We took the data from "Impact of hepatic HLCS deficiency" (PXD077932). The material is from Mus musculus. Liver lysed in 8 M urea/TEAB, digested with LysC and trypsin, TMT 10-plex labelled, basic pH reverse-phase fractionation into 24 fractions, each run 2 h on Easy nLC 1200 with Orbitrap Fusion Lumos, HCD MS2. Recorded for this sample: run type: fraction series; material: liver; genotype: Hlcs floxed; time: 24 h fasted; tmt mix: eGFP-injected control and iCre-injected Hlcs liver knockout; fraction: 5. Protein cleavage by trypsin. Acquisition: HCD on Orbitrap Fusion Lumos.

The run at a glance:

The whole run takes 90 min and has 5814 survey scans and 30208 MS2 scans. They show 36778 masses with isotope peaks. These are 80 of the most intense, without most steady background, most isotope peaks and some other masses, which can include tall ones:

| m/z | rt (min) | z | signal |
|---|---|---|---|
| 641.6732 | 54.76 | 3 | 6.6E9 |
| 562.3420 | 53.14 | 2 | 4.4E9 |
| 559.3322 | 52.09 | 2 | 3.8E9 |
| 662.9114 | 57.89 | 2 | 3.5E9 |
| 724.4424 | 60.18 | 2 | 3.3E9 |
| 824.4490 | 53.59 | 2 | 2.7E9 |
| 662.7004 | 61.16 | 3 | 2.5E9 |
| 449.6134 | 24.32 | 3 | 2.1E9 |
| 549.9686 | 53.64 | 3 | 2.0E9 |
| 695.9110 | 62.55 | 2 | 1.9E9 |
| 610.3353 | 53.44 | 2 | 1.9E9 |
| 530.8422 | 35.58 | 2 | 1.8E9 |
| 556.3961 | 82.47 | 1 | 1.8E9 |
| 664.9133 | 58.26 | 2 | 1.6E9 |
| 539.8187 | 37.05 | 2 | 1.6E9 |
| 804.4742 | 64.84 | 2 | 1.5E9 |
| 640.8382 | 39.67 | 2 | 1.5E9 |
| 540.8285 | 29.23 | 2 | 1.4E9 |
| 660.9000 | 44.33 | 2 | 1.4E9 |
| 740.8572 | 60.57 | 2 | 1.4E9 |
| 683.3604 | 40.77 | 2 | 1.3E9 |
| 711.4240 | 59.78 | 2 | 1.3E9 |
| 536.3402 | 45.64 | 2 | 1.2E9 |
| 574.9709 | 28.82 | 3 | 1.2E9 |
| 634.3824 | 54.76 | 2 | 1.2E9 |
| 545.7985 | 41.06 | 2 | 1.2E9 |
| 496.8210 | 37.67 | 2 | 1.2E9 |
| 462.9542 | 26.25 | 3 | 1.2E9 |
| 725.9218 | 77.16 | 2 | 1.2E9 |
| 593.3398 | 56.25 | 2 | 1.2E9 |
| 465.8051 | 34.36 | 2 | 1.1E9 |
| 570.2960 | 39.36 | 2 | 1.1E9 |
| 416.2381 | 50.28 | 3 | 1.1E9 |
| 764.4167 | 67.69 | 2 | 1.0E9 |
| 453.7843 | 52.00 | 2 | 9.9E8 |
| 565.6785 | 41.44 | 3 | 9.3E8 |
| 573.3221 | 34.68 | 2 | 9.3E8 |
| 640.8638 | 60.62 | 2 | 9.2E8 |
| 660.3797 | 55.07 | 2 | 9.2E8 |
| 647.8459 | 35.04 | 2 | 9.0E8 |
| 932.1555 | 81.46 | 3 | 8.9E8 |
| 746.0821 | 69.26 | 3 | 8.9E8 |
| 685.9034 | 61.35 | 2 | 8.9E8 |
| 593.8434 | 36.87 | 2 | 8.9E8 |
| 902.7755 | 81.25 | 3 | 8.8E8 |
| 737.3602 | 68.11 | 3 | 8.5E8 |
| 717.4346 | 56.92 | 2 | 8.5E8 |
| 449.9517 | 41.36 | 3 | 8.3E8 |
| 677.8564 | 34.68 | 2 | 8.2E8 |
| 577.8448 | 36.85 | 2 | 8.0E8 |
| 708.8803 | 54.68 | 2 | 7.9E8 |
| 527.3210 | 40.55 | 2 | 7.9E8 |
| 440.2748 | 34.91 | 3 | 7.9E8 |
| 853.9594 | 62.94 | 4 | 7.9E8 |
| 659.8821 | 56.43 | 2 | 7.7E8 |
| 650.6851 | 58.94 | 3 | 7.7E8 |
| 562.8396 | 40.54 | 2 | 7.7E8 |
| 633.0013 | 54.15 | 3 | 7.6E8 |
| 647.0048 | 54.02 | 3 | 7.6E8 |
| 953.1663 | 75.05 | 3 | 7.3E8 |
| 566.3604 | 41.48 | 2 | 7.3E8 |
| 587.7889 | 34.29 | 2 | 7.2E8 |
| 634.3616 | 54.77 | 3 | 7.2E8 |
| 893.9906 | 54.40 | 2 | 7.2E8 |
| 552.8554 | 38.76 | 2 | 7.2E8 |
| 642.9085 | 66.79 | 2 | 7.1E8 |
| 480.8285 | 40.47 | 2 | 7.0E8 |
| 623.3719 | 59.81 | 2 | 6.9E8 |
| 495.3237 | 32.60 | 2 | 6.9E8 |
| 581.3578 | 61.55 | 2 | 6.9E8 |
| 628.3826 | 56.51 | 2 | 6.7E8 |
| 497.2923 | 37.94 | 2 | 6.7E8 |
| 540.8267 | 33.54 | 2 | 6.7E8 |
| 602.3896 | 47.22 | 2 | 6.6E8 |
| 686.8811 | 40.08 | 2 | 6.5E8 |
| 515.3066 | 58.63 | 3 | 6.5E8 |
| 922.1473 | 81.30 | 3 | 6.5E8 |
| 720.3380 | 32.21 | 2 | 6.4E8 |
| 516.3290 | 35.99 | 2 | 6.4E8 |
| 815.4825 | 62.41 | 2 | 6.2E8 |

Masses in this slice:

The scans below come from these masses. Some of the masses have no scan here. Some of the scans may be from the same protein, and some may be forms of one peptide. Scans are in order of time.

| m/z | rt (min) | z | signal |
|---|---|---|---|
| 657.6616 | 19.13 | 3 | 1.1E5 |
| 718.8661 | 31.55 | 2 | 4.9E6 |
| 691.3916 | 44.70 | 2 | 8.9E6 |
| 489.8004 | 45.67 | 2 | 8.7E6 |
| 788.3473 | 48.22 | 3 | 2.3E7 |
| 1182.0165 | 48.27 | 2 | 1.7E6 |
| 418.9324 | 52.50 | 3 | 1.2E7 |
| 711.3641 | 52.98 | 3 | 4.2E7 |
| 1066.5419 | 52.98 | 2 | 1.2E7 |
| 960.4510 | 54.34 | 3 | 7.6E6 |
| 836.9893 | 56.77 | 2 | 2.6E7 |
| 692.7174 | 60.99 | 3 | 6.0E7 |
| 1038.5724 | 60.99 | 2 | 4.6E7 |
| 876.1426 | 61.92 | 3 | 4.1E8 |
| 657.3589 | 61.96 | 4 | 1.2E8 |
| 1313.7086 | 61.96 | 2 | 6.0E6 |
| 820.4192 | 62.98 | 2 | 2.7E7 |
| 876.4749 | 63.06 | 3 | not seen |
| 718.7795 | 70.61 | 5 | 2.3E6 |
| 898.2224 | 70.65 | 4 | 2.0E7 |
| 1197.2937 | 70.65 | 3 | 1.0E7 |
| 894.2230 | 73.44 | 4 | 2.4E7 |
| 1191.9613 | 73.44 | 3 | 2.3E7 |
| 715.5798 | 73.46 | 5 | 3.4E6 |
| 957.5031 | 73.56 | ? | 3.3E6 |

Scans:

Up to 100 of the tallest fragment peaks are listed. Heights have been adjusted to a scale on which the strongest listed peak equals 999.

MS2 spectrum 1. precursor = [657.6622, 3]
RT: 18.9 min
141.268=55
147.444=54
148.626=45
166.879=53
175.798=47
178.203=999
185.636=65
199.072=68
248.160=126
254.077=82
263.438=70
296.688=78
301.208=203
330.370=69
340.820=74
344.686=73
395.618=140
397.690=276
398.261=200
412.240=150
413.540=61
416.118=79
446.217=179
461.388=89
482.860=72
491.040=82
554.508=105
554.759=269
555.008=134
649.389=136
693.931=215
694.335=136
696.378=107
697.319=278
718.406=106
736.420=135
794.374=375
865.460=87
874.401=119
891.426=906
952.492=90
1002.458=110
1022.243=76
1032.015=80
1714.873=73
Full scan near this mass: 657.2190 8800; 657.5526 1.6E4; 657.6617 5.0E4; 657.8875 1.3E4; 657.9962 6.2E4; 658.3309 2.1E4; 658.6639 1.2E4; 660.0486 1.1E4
Assignments: y6 = 697.319, y7 = 794.374, y7 2+ = 397.690, y8 = 891.426, y8 2+ = 446.217, b1 = 301.208, b2 = 398.261, b5 = 649.389, b6 = 736.420, b7 = 865.460, b8 = 952.492, y8-NH3 = 874.401, y9-NH3 = 1002.458, b6-H2O = 718.406
Suggested sequence: [TMT6plex]-APPPGSESQPPPC[Carbamidomethyl]HGAR
Match probability: 99%

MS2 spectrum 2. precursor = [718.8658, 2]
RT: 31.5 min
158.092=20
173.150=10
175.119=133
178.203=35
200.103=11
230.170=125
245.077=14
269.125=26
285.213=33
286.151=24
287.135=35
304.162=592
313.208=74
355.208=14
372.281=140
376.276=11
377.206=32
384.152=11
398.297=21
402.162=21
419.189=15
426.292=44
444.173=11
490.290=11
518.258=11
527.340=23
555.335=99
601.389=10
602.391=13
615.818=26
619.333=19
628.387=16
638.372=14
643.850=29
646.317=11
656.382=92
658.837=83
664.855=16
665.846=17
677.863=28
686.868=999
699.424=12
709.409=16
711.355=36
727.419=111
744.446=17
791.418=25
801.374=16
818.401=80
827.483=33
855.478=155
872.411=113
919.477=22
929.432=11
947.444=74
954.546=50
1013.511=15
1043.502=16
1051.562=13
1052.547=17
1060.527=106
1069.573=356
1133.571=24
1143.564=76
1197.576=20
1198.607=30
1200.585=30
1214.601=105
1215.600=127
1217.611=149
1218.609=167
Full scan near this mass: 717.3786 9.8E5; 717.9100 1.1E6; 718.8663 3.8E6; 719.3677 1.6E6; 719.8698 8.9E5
Assignments: y1 = 175.119, y2 = 304.162, y3 = 419.189, y4 = 518.258, y5 = 646.317, y7 = 818.401, y8 = 947.444, y9 = 1060.527, b1 = 377.206, b2 = 490.290, b3 = 619.333, b5 = 791.418, b6 = 919.477, b8 = 1133.571, y1-NH3 = 158.092, y2-H2O = 286.151, y2-NH3 = 287.135, y3-NH3 = 402.162, y7-NH3 = 801.374, y8-H2O = 929.432, y9-NH3 = 1043.502, b2-CH4SO = 426.292, b3-CH4SO = 555.335, b4-CH4SO = 656.382, b5-CH4SO = 727.419, b6-CH4SO = 855.478, b7-CH4SO = 954.546, b8-CH4SO = 1069.573, precursor-CH4SO 2+ = 686.868, cleaved tag = 230.170
Suggested sequence: [TMT6plex]-M[Oxidation]IETAQVDER
Match probability: 99%

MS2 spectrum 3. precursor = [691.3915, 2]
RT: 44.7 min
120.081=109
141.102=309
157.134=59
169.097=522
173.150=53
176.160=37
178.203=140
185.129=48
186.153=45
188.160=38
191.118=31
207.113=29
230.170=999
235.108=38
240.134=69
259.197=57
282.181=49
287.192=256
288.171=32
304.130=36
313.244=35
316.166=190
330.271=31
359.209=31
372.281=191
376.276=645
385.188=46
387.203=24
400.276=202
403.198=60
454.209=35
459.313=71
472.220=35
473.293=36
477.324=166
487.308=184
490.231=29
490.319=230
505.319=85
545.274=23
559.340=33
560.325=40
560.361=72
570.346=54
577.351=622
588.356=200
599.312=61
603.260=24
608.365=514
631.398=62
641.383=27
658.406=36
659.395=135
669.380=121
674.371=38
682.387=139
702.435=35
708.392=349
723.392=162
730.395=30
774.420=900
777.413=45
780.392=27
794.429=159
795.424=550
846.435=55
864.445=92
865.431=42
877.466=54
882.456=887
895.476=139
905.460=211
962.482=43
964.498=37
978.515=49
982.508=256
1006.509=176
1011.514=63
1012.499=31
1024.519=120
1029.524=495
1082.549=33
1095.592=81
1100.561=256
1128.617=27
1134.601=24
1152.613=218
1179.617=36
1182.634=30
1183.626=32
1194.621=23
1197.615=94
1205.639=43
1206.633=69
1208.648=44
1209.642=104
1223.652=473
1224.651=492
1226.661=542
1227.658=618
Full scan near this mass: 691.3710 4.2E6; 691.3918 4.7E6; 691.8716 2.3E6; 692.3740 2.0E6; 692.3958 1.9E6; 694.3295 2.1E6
Assignments: y1 = 376.276, y2 = 477.324, y3 = 608.365, y4 = 723.392, y5 = 794.429, y6 = 895.476, y7 = 982.508, y8 = 1095.592, b1 = 287.192, b2 = 400.276, b3 = 487.308, b4 = 588.356, b5 = 659.395, b6 = 774.420, b7 = 905.460, b8 = 1006.509, y6-H2O = 877.466, y7-H2O = 964.498, b4-H2O = 570.346, b5-H2O = 641.383, a1 = 259.197, a2 = 372.281, a3 = 459.313, a4 = 560.361, a5 = 631.398, a8 = 978.515, precursor-H2O 2+ = 682.387, cleaved tag = 230.170
Suggested sequence: [TMT6plex]-GLSTADMTK[TMT6plex]
Match probability: 99%

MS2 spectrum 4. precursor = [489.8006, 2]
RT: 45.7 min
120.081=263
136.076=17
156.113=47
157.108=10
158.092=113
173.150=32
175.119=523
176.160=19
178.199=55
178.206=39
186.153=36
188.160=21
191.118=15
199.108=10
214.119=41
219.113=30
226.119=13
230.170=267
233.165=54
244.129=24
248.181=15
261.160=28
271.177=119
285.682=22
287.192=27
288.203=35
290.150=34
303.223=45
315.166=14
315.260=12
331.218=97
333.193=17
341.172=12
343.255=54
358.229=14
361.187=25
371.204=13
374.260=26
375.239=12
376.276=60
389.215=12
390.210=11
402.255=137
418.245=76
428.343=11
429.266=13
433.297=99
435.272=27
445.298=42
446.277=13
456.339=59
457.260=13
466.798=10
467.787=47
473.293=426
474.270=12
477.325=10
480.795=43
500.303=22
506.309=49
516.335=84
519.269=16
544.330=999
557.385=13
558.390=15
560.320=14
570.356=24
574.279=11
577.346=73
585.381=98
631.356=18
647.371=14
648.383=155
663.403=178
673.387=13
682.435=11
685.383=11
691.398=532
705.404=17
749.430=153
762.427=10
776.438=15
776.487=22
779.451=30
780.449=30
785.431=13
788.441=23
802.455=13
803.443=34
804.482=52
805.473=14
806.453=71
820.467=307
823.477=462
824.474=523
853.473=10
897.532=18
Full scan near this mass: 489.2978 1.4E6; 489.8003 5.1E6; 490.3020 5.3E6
Assignments: y1 = 175.119, y2 = 288.203, y3 = 435.272, y4 = 506.309, y5 = 577.346, y6 = 648.383, b1 = 331.218, b2 = 402.255, b3 = 473.293, b4 = 544.330, b5 = 691.398, b6 = 804.482, y1-H2O = 157.108, y1-NH3 = 158.092, y2-NH3 = 271.177, y3-NH3 = 418.245, y5-NH3 = 560.320, y6-NH3 = 631.356, b5-H2O = 673.387, a1 = 303.223, a2 = 374.260, a3 = 445.298, a4 = 516.335, a5 = 663.403, a6 = 776.487, precursor-H2O 2+ = 480.795, AF-CO internal = 191.118, AAA internal = 214.119, AF internal = 219.113, FL-CO internal = 233.165, FL internal = 261.160, AAF internal = 290.150, AAAF internal = 361.187, imm. F = 120.081, cleaved tag = 230.170
Suggested sequence: [TMT6plex]-TAAAFLR
Match probability: 99%

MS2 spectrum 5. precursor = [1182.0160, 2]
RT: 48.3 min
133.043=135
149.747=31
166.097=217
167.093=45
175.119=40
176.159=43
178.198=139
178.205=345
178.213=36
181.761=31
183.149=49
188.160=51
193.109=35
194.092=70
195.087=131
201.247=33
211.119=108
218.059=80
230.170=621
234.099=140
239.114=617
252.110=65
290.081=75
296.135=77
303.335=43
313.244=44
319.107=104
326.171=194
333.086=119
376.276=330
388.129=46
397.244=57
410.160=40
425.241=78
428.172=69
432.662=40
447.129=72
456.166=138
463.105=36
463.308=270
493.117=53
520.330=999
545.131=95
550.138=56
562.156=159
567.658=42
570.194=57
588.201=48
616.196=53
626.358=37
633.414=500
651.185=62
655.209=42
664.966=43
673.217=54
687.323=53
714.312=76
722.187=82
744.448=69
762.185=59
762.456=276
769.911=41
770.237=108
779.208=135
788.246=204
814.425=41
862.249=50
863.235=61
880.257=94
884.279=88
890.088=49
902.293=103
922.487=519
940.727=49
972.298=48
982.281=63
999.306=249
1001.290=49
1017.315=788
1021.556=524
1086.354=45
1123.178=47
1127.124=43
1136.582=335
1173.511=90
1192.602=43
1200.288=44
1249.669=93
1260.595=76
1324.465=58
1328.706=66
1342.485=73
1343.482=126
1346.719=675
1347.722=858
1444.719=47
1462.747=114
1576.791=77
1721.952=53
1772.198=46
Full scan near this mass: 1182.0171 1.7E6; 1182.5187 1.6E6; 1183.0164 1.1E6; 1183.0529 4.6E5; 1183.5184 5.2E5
Assignments: y1 = 376.276, y2 = 463.308, y3 = 520.330, y4 = 633.414, y5 = 762.456, y6 = 922.487, y7 = 1021.556, y8 = 1136.582, y9 = 1249.669, y10 = 1346.719, b2 = 239.114, b3 = 296.135, b4 = 456.166, b5 = 616.196, b6 = 673.217, b7 = 788.246, b8 = 902.293, b9 = 1017.315, b12 = 1342.485, y5-H2O = 744.448, y10-H2O = 1328.706, y11-NH3 = 1444.719, b6-H2O = 655.209, b7-H2O = 770.237, b8-H2O = 884.279, b9-H2O = 999.306, b12-H2O = 1324.465, a2 = 211.119, a4 = 428.172, a5 = 588.201, precursor-NH3 2+ = 1173.511, GC[Carbamidomethyl] internal = 218.059, C[Carbamidomethyl]E internal = 290.081, TGC[Carbamidomethyl] internal = 319.107, DPI internal = 326.171, C[Carbamidomethyl]GD internal = 333.086, PIDV internal = 425.241, C[Carbamidomethyl]GDN internal = 447.129, C[Carbamidomethyl]C[Carbamidomethyl]GD internal = 493.117, PIDVC[Carbamidomethyl]E internal = 714.312, imm. C(cam) = 133.043, cleaved tag = 230.170, y10 13C = 1347.722
Suggested sequence: HTGC[Carbamidomethyl]C[Carbamidomethyl]GDNDPIDVC[Carbamidomethyl]EIGSK[TMT6plex]
Match probability: 99%

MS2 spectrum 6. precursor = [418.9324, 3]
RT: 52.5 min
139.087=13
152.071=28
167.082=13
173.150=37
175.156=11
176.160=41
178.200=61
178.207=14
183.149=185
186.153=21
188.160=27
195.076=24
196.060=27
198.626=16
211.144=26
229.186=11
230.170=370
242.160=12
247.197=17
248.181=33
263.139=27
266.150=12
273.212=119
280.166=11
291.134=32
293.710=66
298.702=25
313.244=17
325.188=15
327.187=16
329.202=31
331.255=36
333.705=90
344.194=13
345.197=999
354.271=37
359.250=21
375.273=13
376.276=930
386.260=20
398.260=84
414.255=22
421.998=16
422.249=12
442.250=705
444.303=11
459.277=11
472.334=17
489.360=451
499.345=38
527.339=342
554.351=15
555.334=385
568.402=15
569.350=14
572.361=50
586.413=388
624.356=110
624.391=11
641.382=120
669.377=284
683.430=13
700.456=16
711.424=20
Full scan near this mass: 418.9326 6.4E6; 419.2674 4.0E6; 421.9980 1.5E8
Assignments: y1 = 376.276, y2 = 489.360, y3 = 586.413, y3 2+ = 293.710, y4 = 700.456, b1 = 345.197, b2 = 442.250, b3 = 555.334, b4 = 669.377, y1-NH3 = 359.250, y2-NH3 = 472.334, y3-H2O = 568.402, y4-NH3 = 683.430, a2 = 414.255, a3 = 527.339, a4 = 641.382, PL-CO internal = 183.149, PL internal = 211.144, PLN internal = 325.188, cleaved tag = 230.170
Suggested sequence: [TMT6plex]-DPLNPIK[TMT6plex]
Match probability: 98%

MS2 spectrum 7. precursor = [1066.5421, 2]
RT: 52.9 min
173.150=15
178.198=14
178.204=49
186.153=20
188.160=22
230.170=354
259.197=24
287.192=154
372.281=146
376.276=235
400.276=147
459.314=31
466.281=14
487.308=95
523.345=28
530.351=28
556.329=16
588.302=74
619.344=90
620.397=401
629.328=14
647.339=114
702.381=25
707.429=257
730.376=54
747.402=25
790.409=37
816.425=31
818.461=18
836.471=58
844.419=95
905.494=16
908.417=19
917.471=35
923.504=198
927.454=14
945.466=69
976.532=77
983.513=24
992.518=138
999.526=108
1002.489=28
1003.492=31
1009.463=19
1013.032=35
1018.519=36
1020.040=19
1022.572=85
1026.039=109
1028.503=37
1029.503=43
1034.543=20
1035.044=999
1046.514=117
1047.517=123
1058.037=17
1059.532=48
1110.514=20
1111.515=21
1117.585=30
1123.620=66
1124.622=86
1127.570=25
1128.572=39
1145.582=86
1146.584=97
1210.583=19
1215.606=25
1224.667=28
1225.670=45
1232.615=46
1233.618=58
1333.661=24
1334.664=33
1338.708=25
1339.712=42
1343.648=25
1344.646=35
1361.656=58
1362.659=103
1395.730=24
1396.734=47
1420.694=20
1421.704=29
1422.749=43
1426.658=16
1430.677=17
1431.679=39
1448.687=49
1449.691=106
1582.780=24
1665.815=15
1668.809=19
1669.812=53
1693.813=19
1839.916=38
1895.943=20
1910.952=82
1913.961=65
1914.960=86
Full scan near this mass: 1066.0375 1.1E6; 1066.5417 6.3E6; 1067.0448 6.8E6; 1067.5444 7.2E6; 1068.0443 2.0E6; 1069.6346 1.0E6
Assignments: y1 = 376.276, y2 = 523.345, y3 = 620.397, y4 = 707.429, y5 = 836.471, y6 = 923.504, y7 = 1022.572, y8 = 1123.620, y9 = 1224.667, y10 = 1338.708, b1 = 287.192, b2 = 400.276, b3 = 487.308, b4 = 647.339, b6 = 908.417, b7 = 1009.463, b8 = 1110.514, y5-H2O = 818.461, y6-H2O = 905.494, y13-CH4SO = 1668.809, b4-H2O = 629.328, b5-CH4SO = 730.376, b6-CH4SO = 844.419, b7-CH4SO = 945.466, b8-CH4SO = 1046.514, b9-CH4SO = 1145.582, b10-CH4SO = 1232.615, b11-CH4SO = 1361.656, b12-CH4SO = 1448.687, a1 = 259.197, a2 = 372.281, a3 = 459.314, a4 = 619.344, precursor-CH4SO 2+ = 1034.543, precursor-NH3 2+ = 1058.037, cleaved tag = 230.170, b8-CH4SO 13C = 1047.517, b8 13C = 1111.515, y8 13C = 1124.622, b9-CH4SO 13C = 1146.584, b10-CH4SO 13C = 1233.618
Suggested sequence: [TMT6plex]-GISC[Carbamidomethyl]M[Oxidation]NTTVSESPFK[TMT6plex]
Match probability: 99%

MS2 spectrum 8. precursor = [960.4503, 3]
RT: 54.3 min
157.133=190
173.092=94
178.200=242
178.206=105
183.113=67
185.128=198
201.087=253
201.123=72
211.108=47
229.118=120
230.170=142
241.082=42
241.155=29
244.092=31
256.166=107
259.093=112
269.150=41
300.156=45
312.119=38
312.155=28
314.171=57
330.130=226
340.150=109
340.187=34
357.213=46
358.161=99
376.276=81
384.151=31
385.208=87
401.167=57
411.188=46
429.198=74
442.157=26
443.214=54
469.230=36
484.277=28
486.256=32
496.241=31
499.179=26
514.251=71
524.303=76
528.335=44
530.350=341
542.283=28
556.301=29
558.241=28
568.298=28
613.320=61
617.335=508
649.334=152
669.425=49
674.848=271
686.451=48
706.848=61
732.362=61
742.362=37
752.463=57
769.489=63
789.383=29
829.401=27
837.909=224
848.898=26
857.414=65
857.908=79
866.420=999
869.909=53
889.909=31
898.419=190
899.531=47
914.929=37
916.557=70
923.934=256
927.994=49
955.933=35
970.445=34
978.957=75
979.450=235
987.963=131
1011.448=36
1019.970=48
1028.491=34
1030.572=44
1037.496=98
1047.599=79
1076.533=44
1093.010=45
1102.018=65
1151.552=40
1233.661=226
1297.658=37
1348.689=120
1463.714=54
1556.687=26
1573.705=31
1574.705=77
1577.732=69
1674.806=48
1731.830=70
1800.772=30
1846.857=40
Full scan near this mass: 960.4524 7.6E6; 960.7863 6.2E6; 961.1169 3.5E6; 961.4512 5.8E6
Assignments: y1 = 376.276, y3 = 530.350, y4 = 686.451, y7 2+ = 556.301, y9 = 1297.658, y9 2+ = 649.334, y10 2+ = 706.848, y13 2+ = 869.909, y14 2+ = 898.419, y15 2+ = 955.933, y16 2+ = 1019.970, b2 = 185.128, b3 = 256.166, b4 = 385.208, b5 = 514.251, b6 = 613.320, b7 = 742.362, y4-NH3 = 669.425, y7-CH4SO = 1047.599, y7-CH4SO 2+ = 524.303, y9-CH4SO = 1233.661, y9-CH4SO 2+ = 617.335, y10-CH4SO = 1348.689, y10-CH4SO 2+ = 674.848, y11-CH4SO = 1463.714, y13-CH4SO = 1674.806, y13-CH4SO 2+ = 837.909, y14-CH4SO = 1731.830, y14-CH4SO 2+ = 866.420, y14-NH3 2+ = 889.909, y15-CH4SO = 1846.857, y15-CH4SO 2+ = 923.934, y16-CH4SO 2+ = 987.963, y16-NH3 2+ = 1011.448, b5-H2O = 496.241, a2 = 157.133, a4 = 357.213, a5 = 486.256, AEE-H2O internal = 312.119, LAE internal = 314.171, AEE internal = 330.130, EEV-H2O internal = 340.150, EEV internal = 358.161, DGPN internal = 384.151, AEEV internal = 429.198, PNDD internal = 442.157, LAEE internal = 443.214, PNDDG internal = 499.179, cleaved tag = 230.170
Suggested sequence: ALAEEVEVQDGPNDDGEM[Oxidation]FMRPGK[TMT6plex]
Match probability: 70%
Also possible: ALAEEVEVQDGPNDDGEMFM[Oxidation]RPGK[TMT6plex] - 30%

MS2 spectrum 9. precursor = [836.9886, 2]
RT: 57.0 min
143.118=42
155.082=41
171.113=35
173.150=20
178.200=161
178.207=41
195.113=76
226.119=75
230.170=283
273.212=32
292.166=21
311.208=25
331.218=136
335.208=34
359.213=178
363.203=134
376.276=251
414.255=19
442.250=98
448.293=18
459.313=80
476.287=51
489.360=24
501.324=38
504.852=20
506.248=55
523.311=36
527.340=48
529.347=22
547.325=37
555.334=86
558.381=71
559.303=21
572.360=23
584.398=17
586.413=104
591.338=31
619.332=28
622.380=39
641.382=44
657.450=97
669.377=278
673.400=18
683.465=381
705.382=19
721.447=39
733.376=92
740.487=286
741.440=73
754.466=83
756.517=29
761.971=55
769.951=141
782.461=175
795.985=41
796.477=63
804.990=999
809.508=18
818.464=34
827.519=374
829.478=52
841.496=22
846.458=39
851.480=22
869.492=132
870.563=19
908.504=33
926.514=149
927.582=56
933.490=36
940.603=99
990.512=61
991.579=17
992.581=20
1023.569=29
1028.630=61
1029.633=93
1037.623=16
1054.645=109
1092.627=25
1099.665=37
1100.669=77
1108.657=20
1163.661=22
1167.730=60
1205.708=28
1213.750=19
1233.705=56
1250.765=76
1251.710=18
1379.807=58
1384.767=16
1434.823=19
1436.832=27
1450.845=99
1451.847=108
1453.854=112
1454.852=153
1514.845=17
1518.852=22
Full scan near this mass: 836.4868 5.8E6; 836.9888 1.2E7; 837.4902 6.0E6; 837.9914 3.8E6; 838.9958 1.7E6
Assignments: y1 = 376.276, y2 = 489.360, y3 = 586.413, y4 = 683.465, y5 = 740.487, y6 = 827.519, y7 = 940.603, y8 = 1054.645, y9 = 1167.730, b1 = 359.213, b2 = 506.248, b3 = 619.332, b4 = 733.376, b5 = 846.458, b6 = 933.490, b7 = 990.512, y6-H2O = 809.508, y8-NH3 = 1037.623, y10-CH4SO = 1250.765, b2-CH4SO = 442.250, b3-CH4SO = 555.334, b4-CH4SO = 669.377, b5-CH4SO = 782.461, b6-CH4SO = 869.492, b7-CH4SO = 926.514, b8-CH4SO = 1023.569, b10-CH4SO = 1233.705, a1 = 331.218, a3 = 591.338, a4 = 705.382, a5 = 818.464, precursor-CH4SO 2+ = 804.990, cleaved tag = 230.170
Suggested sequence: [TMT6plex]-EM[Oxidation]LNISGPPLK[TMT6plex]
Match probability: 99%

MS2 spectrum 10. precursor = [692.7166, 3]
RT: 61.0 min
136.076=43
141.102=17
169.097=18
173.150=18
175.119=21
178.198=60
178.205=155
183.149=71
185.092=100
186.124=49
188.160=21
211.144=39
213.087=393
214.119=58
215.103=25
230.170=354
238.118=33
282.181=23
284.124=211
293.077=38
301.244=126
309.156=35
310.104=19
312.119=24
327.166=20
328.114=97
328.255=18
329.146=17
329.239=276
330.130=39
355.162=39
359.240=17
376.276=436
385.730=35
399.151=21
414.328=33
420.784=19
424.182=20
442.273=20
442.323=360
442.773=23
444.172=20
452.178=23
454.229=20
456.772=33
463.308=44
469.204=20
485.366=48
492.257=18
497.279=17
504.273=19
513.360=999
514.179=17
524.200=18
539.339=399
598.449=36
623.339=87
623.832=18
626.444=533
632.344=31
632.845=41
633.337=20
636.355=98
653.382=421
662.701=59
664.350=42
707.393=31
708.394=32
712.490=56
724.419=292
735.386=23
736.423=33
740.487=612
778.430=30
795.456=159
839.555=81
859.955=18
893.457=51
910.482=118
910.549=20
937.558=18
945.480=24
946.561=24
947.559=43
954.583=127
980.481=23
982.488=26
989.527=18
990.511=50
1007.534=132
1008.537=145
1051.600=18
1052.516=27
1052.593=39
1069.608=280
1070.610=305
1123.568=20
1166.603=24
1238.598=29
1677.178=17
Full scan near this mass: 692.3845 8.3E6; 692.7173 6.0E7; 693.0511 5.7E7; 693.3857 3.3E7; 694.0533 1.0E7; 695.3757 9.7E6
Assignments: y1 = 376.276, y2 = 539.339, y3 = 653.382, y4 = 724.419, y5 = 795.456, y6 = 910.482, y7 = 1007.534, y7 2+ = 504.273, b1 = 329.239, b2 = 442.323, b3 = 513.360, b4 = 626.444, b5 = 740.487, b6 = 839.555, b7 = 954.583, b8 = 1069.608, y3-NH3 = 636.355, y4-NH3 = 707.393, y5-NH3 = 778.430, y6-NH3 = 893.457, y7-H2O = 989.527, y7-NH3 = 990.511, b7-NH3 = 937.558, b8-H2O = 1051.600, a1 = 301.244, a2 = 414.328, a3 = 485.366, a4 = 598.449, a5 = 712.490, DP-CO internal = 185.092, NV-CO internal = 186.124, DP internal = 213.087, NV internal = 214.119, VD internal = 215.103, PDA internal = 284.124, DDP internal = 328.114, NVD internal = 329.146, VDD internal = 330.130, PDAA internal = 355.162, DPDA internal = 399.151, NVDD internal = 444.172, PDAAN internal = 469.204, imm. Y = 136.076, cleaved tag = 230.170, y7 13C = 1008.537, b8 13C = 1070.610
Suggested sequence: [TMT6plex]-VIAINVDDPDAANYK[TMT6plex]
Match probability: 99%

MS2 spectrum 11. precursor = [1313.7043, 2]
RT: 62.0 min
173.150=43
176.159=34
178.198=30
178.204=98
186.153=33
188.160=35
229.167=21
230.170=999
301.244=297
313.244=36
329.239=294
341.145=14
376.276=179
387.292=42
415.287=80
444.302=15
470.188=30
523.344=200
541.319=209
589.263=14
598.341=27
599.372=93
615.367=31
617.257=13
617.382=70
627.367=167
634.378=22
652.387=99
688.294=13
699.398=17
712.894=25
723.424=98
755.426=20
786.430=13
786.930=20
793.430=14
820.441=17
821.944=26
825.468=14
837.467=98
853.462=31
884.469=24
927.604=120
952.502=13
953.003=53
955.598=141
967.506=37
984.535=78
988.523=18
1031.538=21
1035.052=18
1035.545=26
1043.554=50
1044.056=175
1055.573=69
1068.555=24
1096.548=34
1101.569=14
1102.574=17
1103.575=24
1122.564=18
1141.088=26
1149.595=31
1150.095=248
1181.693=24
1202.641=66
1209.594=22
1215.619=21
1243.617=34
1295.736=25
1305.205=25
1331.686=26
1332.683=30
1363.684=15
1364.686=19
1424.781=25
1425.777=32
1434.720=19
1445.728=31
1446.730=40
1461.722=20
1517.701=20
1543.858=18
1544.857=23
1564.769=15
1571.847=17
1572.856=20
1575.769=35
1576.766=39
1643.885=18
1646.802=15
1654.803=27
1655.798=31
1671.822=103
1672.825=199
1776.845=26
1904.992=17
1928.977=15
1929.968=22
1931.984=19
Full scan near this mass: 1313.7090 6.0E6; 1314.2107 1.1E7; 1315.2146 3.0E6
Assignments: y1 = 376.276, y2 = 523.344, y3 = 652.387, y4 = 723.424, y5 = 837.467, y6 = 984.535, y7 = 1055.573, y8 = 1202.641, y9 = 1331.686, y10 = 1445.728, y12 = 1671.822, y14 2+ = 1043.554, y16 2+ = 1149.595, b1 = 329.239, b3 = 541.319, b4 = 598.341, b5 = 955.598, b7 = 1181.693, b8 = 1295.736, b9 = 1424.781, b9 2+ = 712.894, b10 = 1571.847, b10 2+ = 786.430, b11 2+ = 821.944, b13 2+ = 952.502, y3-H2O = 634.378, y5-NH3 = 820.441, y6-NH3 = 967.506, y12-NH3 = 1654.803, y16-NH3 2+ = 1141.088, a1 = 301.244, a5 = 927.604, a10 = 1543.858, precursor-NH3 2+ = 1305.205, PEN internal = 341.145, GK[TMT6plex]-CO internal = 387.292, GK[TMT6plex] internal = 415.287, PENE internal = 470.188, PENEF internal = 617.257, PDGK[TMT6plex] internal = 627.367, PENEFA internal = 688.294, PDGK[TMT6plex]PE internal = 853.462, cleaved tag = 230.170, b10 2+ 13C = 786.930, y9 13C = 1332.683, b9 13C = 1425.777, y10 13C = 1446.730, a10 13C = 1544.857, b10 13C = 1572.856, y12-NH3 13C = 1655.798, y12 13C = 1672.825
Suggested sequence: [TMT6plex]-VPDGK[TMT6plex]PENEFAFNAEFK[TMT6plex]
Match probability: 99%

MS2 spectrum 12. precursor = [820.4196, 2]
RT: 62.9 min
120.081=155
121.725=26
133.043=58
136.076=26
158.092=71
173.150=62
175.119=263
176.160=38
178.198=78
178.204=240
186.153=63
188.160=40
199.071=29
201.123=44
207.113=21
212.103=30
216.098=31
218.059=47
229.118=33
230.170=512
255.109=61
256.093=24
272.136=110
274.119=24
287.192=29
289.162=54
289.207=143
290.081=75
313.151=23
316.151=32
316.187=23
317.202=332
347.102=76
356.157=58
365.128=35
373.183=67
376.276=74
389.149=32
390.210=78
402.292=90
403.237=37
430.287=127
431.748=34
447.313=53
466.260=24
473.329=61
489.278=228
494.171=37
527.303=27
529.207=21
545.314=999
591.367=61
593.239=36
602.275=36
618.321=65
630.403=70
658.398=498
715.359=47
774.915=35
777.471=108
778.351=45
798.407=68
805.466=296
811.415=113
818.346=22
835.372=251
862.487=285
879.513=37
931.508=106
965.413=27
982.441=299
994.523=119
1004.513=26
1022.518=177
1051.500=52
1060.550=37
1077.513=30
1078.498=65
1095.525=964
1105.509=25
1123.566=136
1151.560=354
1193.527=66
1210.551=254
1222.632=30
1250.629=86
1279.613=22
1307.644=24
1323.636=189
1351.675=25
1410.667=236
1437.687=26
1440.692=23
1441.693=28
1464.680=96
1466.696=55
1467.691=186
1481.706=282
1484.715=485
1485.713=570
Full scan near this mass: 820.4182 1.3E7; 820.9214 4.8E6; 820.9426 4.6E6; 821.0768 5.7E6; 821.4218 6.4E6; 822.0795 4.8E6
Assignments: y1 = 175.119, y2 = 289.162, y3 = 390.210, y4 = 489.278, y5 = 618.321, y6 = 778.351, y7 = 835.372, y8 = 982.441, y9 = 1095.525, y10 = 1210.551, y11 = 1323.636, b1 = 317.202, b2 = 430.287, b3 = 545.314, b4 = 658.398, b5 = 805.466, b6 = 862.487, b7 = 1022.518, b8 = 1151.560, b9 = 1250.629, b10 = 1351.675, y1-NH3 = 158.092, y2-NH3 = 272.136, y3-NH3 = 373.183, y7-NH3 = 818.346, y8-NH3 = 965.413, y9-H2O = 1077.513, y9-NH3 = 1078.498, y10-NH3 = 1193.527, b3-H2O = 527.303, b7-H2O = 1004.513, a1 = 289.207, a2 = 402.292, a4 = 630.403, a5 = 777.471, a7 = 994.523, a8 = 1123.566, a9 = 1222.632, precursor-H2O 2+ = 811.415, VT internal = 201.123, TN internal = 216.098, GC[Carbamidomethyl] internal = 218.059, LD internal = 229.118, C[Carbamidomethyl]E internal = 290.081, GC[Carbamidomethyl]E internal = 347.102, FGC[Carbamidomethyl] internal = 365.128, C[Carbamidomethyl]EV internal = 389.149, FGC[Carbamidomethyl]E internal = 494.171, imm. F = 120.081, imm. C(cam) = 133.043, cleaved tag = 230.170
Suggested sequence: [TMT6plex]-SLDLFGC[Carbamidomethyl]EVTNR
Match probability: 99%

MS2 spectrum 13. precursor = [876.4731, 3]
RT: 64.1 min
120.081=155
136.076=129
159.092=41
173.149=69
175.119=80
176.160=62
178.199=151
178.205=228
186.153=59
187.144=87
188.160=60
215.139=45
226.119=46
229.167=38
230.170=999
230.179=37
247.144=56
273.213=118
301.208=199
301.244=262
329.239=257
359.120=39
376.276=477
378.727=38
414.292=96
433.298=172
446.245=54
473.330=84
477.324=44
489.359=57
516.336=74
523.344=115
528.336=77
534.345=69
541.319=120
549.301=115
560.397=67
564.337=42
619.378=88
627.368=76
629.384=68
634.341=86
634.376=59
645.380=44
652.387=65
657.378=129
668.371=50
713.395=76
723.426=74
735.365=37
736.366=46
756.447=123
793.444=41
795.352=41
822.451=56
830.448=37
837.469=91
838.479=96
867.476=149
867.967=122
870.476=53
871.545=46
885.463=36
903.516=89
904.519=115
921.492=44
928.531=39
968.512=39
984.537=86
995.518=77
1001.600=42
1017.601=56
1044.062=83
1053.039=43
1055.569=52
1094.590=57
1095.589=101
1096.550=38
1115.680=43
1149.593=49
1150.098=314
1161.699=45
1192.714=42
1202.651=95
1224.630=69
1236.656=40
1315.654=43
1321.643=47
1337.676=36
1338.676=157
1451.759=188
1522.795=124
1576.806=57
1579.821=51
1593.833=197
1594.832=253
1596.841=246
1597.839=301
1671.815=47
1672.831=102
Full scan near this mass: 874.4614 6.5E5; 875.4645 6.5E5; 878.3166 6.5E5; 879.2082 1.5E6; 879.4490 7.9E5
Compared with scan 11, the neutral mass is about 1.00 Da heavier. Recurring here: that scan's y1, y2, y3, y4, y5, y6, y7 and y8. Shifted by that mass, divided by the ion's charge: scan 11's b9 2+ to 713.395, b11 2+ to 822.451, y12 to 1672.831, y14 2+ to 1044.062, y16 2+ to 1150.098.
Assignments: y1 = 376.276, y2 = 523.344, y3 = 652.387, y4 = 723.426, y5 = 837.469, y6 = 984.537, y7 = 1055.569, y8 = 1202.651, y12 = 1672.831, y14 2+ = 1044.062, y16 2+ = 1150.098, b1 = 329.239, b3 = 541.319, b9 2+ = 713.395, b11 2+ = 822.451, b15 2+ = 1053.039, y3-H2O = 634.376, a1 = 301.244, precursor-H2O 3+ = 870.476, PDGK[TMT6plex] internal = 627.368, imm. F = 120.081, cleaved tag = 230.170, y5 13C = 838.479
Suggested sequence: [TMT6plex]-VPDGK[TMT6plex]PEN[Deamidated]EFAFNAEFK[TMT6plex]
Match probability: 85%

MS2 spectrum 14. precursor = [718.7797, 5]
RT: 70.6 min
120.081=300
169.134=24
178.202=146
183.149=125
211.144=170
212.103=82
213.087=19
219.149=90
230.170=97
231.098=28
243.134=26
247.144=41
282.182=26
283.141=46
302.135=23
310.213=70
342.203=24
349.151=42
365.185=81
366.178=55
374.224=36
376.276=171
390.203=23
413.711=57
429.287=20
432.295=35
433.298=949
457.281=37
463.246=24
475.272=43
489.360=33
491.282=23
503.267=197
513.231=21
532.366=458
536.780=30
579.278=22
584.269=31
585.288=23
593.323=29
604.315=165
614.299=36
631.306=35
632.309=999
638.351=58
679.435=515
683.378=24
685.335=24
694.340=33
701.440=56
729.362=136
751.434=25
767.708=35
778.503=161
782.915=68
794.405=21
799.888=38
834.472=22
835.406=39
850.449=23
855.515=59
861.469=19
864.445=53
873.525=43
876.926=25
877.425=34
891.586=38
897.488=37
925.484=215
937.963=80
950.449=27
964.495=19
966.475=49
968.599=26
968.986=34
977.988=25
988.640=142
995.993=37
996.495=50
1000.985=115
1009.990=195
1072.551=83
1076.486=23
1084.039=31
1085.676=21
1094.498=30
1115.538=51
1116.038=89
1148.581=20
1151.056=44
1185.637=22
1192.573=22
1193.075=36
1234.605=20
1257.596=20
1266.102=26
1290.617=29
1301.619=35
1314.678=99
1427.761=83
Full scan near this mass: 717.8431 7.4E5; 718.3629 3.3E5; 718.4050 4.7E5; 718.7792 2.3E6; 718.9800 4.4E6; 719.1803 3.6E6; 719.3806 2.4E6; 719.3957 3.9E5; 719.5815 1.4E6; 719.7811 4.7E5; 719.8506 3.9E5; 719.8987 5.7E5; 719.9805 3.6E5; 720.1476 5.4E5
Assignments: y1 = 376.276, y2 = 433.298, y3 = 532.366, y4 = 679.435, y5 = 778.503, y6 = 891.586, y7 = 988.640, b2 = 374.224, b3 = 503.267, b4 = 632.309, b5 = 729.362, b7 = 925.484, b8 = 1072.551, b9 = 1185.637, b10 = 1314.678, b11 = 1427.761, b12 2+ = 782.915, b13 2+ = 864.445, b14 2+ = 937.963, b15 2+ = 966.475, b16 2+ = 1009.990, b18 2+ = 1115.538, b19 2+ = 1151.056, b21 2+ = 1266.102, b22 2+ = 1301.619, b4-H2O = 614.299, b16-H2O 2+ = 1000.985, b20-H2O 2+ = 1192.573, b20-NH3 2+ = 1193.075, b21-NH3 2+ = 1257.596, a3 = 475.272, a4 = 604.315, a7 = 897.488, PL-CO internal = 183.149, PL internal = 211.144, PN internal = 212.103, TE-H2O internal = 213.087, VF-CO internal = 219.149, TE internal = 231.098, LE internal = 243.134, VF internal = 247.144, APL internal = 282.182, PNA internal = 283.141, ATE internal = 302.135, PLV internal = 310.213, FLE internal = 390.203, PVFL internal = 457.281, PNATE internal = 513.231, PNATEA internal = 584.269, PPVFLE internal = 683.378, imm. F = 120.081, cleaved tag = 230.170, b18 2+ 13C = 1116.038
Suggested sequence: [TMT6plex]-GSEEPPVFLEIHYM[Oxidation]GSPNATEAPLVFVGK[TMT6plex]
Match probability: 99%
Likely co-fragmented peptide: [TMT6plex]-AIVTTASLVPEVESVASEC[Carbamidomethyl]PDLK[TMT6plex] (4+, m/z 719.15): y2 = 489.360, y4 = 701.440, y5 = 861.469, b7 = 873.525, b9 = 1085.676, y8 = 1148.581

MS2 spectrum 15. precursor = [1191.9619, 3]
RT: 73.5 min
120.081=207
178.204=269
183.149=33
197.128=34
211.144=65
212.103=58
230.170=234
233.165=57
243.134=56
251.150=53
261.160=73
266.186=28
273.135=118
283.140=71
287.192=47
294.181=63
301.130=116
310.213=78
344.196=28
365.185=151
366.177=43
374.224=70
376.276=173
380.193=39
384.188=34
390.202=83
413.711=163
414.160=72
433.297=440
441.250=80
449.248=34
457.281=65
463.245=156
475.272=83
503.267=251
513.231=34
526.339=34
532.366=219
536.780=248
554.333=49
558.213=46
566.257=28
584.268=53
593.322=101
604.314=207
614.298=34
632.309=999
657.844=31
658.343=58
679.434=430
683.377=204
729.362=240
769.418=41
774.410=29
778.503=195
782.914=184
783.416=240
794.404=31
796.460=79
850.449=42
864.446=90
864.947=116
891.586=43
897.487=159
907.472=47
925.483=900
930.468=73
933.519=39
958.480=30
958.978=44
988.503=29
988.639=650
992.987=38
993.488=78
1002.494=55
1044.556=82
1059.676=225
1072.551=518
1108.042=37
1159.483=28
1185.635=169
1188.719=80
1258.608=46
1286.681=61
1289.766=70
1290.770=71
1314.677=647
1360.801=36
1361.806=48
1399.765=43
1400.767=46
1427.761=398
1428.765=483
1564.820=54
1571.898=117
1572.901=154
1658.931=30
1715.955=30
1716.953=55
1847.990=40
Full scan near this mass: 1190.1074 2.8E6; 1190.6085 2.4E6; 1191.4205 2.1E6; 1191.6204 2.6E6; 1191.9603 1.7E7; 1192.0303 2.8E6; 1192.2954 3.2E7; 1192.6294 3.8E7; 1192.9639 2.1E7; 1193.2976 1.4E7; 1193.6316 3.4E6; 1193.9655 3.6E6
Compared with scan 14, the neutral mass is about 16.00 Da lighter. The peaks in common include scan 14's b13 2+, y1, y2, y3, y4, y5, y6 and y7. Moved by the same mass, divided by the ion's charge: scan 14's b15 2+ to 958.480.
Assignments: y1 = 376.276, y2 = 433.297, y3 = 532.366, y4 = 679.434, y5 = 778.503, y6 = 891.586, y7 = 988.639, y8 = 1059.676, y9 = 1188.719, y10 = 1289.766, y11 = 1360.801, y13 = 1571.898, y14 = 1658.931, y15 = 1715.955, b1 = 287.192, b2 = 374.224, b3 = 503.267, b4 = 632.309, b5 = 729.362, b7 = 925.483, b8 = 1072.551, b9 = 1185.635, b10 = 1314.677, b11 = 1427.761, b12 = 1564.820, b12 2+ = 782.914, b13 2+ = 864.446, b15 2+ = 958.480, b4-H2O = 614.298, b7-H2O = 907.472, b16-H2O 2+ = 992.987, a3 = 475.272, a4 = 604.314, a7 = 897.487, a8 = 1044.556, a10 = 1286.681, a11 = 1399.765, PL-CO internal = 183.149, PV internal = 197.128, PL internal = 211.144, PN internal = 212.103, FL-CO internal = 233.165, LE internal = 243.134, IH internal = 251.150, FL internal = 261.160, HY-CO internal = 273.135, PNA internal = 283.140, PPV internal = 294.181, HY internal = 301.130, PLV internal = 310.213, PVF internal = 344.196, EIH internal = 380.193, PNAT internal = 384.188, FLE internal = 390.202, PPVF internal = 441.250, PVFL internal = 457.281, PNATE internal = 513.231, PPVFL internal = 554.333, PNATEA internal = 584.268, PPVFLE internal = 683.377, imm. F = 120.081, cleaved tag = 230.170, b12 2+ 13C = 783.416, b13 2+ 13C = 864.947, b15 2+ 13C = 958.978, b16-H2O 2+ 13C = 993.488, y10 13C = 1290.770, y11 13C = 1361.806, a11 13C = 1400.767, b11 13C = 1428.765, y13 13C = 1572.901, y15 13C = 1716.953
Suggested sequence: [TMT6plex]-GSEEPPVFLEIHYMGSPNATEAPLVFVGK[TMT6plex]
Match probability: 99%

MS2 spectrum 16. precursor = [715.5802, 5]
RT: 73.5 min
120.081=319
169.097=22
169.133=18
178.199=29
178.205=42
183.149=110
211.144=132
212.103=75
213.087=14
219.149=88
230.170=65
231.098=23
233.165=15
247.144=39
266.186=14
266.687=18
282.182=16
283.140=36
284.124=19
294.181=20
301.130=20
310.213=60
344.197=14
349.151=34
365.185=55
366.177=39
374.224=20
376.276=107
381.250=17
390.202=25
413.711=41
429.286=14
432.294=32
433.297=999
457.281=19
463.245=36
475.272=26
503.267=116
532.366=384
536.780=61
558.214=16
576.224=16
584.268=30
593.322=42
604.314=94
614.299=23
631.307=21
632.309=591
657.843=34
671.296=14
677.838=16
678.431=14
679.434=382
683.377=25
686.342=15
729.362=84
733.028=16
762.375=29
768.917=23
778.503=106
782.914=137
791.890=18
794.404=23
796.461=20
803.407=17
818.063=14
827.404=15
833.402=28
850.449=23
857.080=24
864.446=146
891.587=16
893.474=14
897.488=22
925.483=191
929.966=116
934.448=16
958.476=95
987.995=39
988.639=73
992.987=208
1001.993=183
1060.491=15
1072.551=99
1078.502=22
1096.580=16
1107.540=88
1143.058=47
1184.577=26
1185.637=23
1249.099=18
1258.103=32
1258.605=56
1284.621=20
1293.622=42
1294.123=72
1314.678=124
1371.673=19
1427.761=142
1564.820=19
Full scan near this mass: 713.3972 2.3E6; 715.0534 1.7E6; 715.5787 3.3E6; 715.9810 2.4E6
The same neutral mass as scan 15, in a different charge state and at about the same time. The peaks in common include scan 15's b15 2+, y1, y2, y3, y4, y5, y6 and y7.
Assignments: y1 = 376.276, y2 = 433.297, y3 = 532.366, y3 2+ = 266.687, y4 = 679.434, y5 = 778.503, y6 = 891.587, y7 = 988.639, b2 = 374.224, b3 = 503.267, b4 = 632.309, b5 = 729.362, b7 = 925.483, b8 = 1072.551, b9 = 1185.637, b10 = 1314.678, b11 = 1427.761, b12 = 1564.820, b12 2+ = 782.914, b13 2+ = 864.446, b14 2+ = 929.966, b15 2+ = 958.476, b16 2+ = 1001.993, b18 2+ = 1107.540, b19 2+ = 1143.058, b21 2+ = 1258.103, b22 2+ = 1293.622, b4-H2O = 614.299, b16-H2O 2+ = 992.987, b20-H2O 2+ = 1184.577, b21-H2O 2+ = 1249.099, b22-H2O 2+ = 1284.621, a3 = 475.272, a4 = 604.314, a7 = 897.488, AP internal = 169.097, PL-CO internal = 183.149, PL internal = 211.144, PN internal = 212.103, TE-H2O internal = 213.087, VF-CO internal = 219.149, TE internal = 231.098, VF internal = 247.144, APL internal = 282.182, PNA internal = 283.140, PPV internal = 294.181, HY internal = 301.130, PLV internal = 310.213, PVF internal = 344.197, APLV internal = 381.250, FLE internal = 390.202, PVFL internal = 457.281, PNATEA internal = 584.268, PPVFLE internal = 683.377, imm. F = 120.081, cleaved tag = 230.170, b21 2+ 13C = 1258.605, b22 2+ 13C = 1294.123
Suggested sequence: [TMT6plex]-GSEEPPVFLEIHYMGSPNATEAPLVFVGK[TMT6plex]
Match probability: 99%

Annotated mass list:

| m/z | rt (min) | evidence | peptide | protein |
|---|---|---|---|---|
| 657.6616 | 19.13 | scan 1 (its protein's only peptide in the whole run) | [TMT6plex]-APPPGSESQPPPC[Carbamidomethyl]HGAR | Rin2 (rests on one peptide) |
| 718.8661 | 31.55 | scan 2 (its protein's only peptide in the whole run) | [TMT6plex]-M[Oxidation]IETAQVDER | Rab21 (rests on one peptide) |
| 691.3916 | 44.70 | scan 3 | [TMT6plex]-GLSTADMTK[TMT6plex] | Lap3 |
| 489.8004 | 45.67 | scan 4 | [TMT6plex]-TAAAFLR | Lap3 |
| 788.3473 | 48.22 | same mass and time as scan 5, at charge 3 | HTGC[Carbamidomethyl]C[Carbamidomethyl]GDNDPIDVC[Carbamidomethyl]EIGSK[TMT6plex] | Ppa1 |
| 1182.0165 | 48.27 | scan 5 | HTGC[Carbamidomethyl]C[Carbamidomethyl]GDNDPIDVC[Carbamidomethyl]EIGSK[TMT6plex] | Ppa1 |
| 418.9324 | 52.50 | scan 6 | [TMT6plex]-DPLNPIK[TMT6plex] | Ppa1 |
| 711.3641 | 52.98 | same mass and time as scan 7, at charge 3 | [TMT6plex]-GISC[Carbamidomethyl]M[Oxidation]NTTVSESPFK[TMT6plex] | Ppa1 |
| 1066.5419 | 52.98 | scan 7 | [TMT6plex]-GISC[Carbamidomethyl]M[Oxidation]NTTVSESPFK[TMT6plex] | Ppa1 |
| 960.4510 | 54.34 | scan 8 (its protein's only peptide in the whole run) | ALAEEVEVQDGPNDDGEM[Oxidation]FMRPGK[TMT6plex] (site uncertain) | Cyc1 (rests on one peptide) |
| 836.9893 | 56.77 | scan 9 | [TMT6plex]-EM[Oxidation]LNISGPPLK[TMT6plex] | Lap3 |
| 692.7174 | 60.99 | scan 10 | [TMT6plex]-VIAINVDDPDAANYK[TMT6plex] | Ppa1 |
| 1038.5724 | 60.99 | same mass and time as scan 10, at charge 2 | [TMT6plex]-VIAINVDDPDAANYK[TMT6plex] | Ppa1 |
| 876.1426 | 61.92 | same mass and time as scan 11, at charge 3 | [TMT6plex]-VPDGK[TMT6plex]PENEFAFNAEFK[TMT6plex] | Ppa1 |
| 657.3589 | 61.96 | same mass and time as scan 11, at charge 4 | [TMT6plex]-VPDGK[TMT6plex]PENEFAFNAEFK[TMT6plex] | Ppa1 |
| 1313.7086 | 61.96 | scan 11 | [TMT6plex]-VPDGK[TMT6plex]PENEFAFNAEFK[TMT6plex] | Ppa1 |
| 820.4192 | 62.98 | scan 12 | [TMT6plex]-SLDLFGC[Carbamidomethyl]EVTNR | Anp32b |
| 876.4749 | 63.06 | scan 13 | [TMT6plex]-VPDGK[TMT6plex]PEN[Deamidated]EFAFNAEFK[TMT6plex] | Ppa1 |
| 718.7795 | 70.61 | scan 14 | [TMT6plex]-GSEEPPVFLEIHYM[Oxidation]GSPNATEAPLVFVGK[TMT6plex] | Lap3 |
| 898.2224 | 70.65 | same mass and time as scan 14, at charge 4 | [TMT6plex]-GSEEPPVFLEIHYM[Oxidation]GSPNATEAPLVFVGK[TMT6plex] | Lap3 |
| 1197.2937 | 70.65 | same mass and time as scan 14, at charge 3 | [TMT6plex]-GSEEPPVFLEIHYM[Oxidation]GSPNATEAPLVFVGK[TMT6plex] | Lap3 |
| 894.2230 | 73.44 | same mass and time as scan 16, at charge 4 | [TMT6plex]-GSEEPPVFLEIHYMGSPNATEAPLVFVGK[TMT6plex] | Lap3 |
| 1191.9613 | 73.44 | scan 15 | [TMT6plex]-GSEEPPVFLEIHYMGSPNATEAPLVFVGK[TMT6plex] | Lap3 |
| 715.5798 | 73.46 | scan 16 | [TMT6plex]-GSEEPPVFLEIHYMGSPNATEAPLVFVGK[TMT6plex] | Lap3 |
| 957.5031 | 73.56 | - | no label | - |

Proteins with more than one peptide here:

- Scans 3, 4, 9, 14, 15 and 16: 4 peptides of Cytosol aminopeptidase (Lap3, Q9CPY7). These scans cover residues 26-34, 69-79, 254-282 and 463-469 of its 519 residues.
- Scans 5, 6, 7, 10, 11 and 13: 5 peptides of Inorganic pyrophosphatase (Ppa1, Q9D819). These scans cover residues 64-70, 110-128, 156-170, 195-211 and 239-253 of its 289 residues.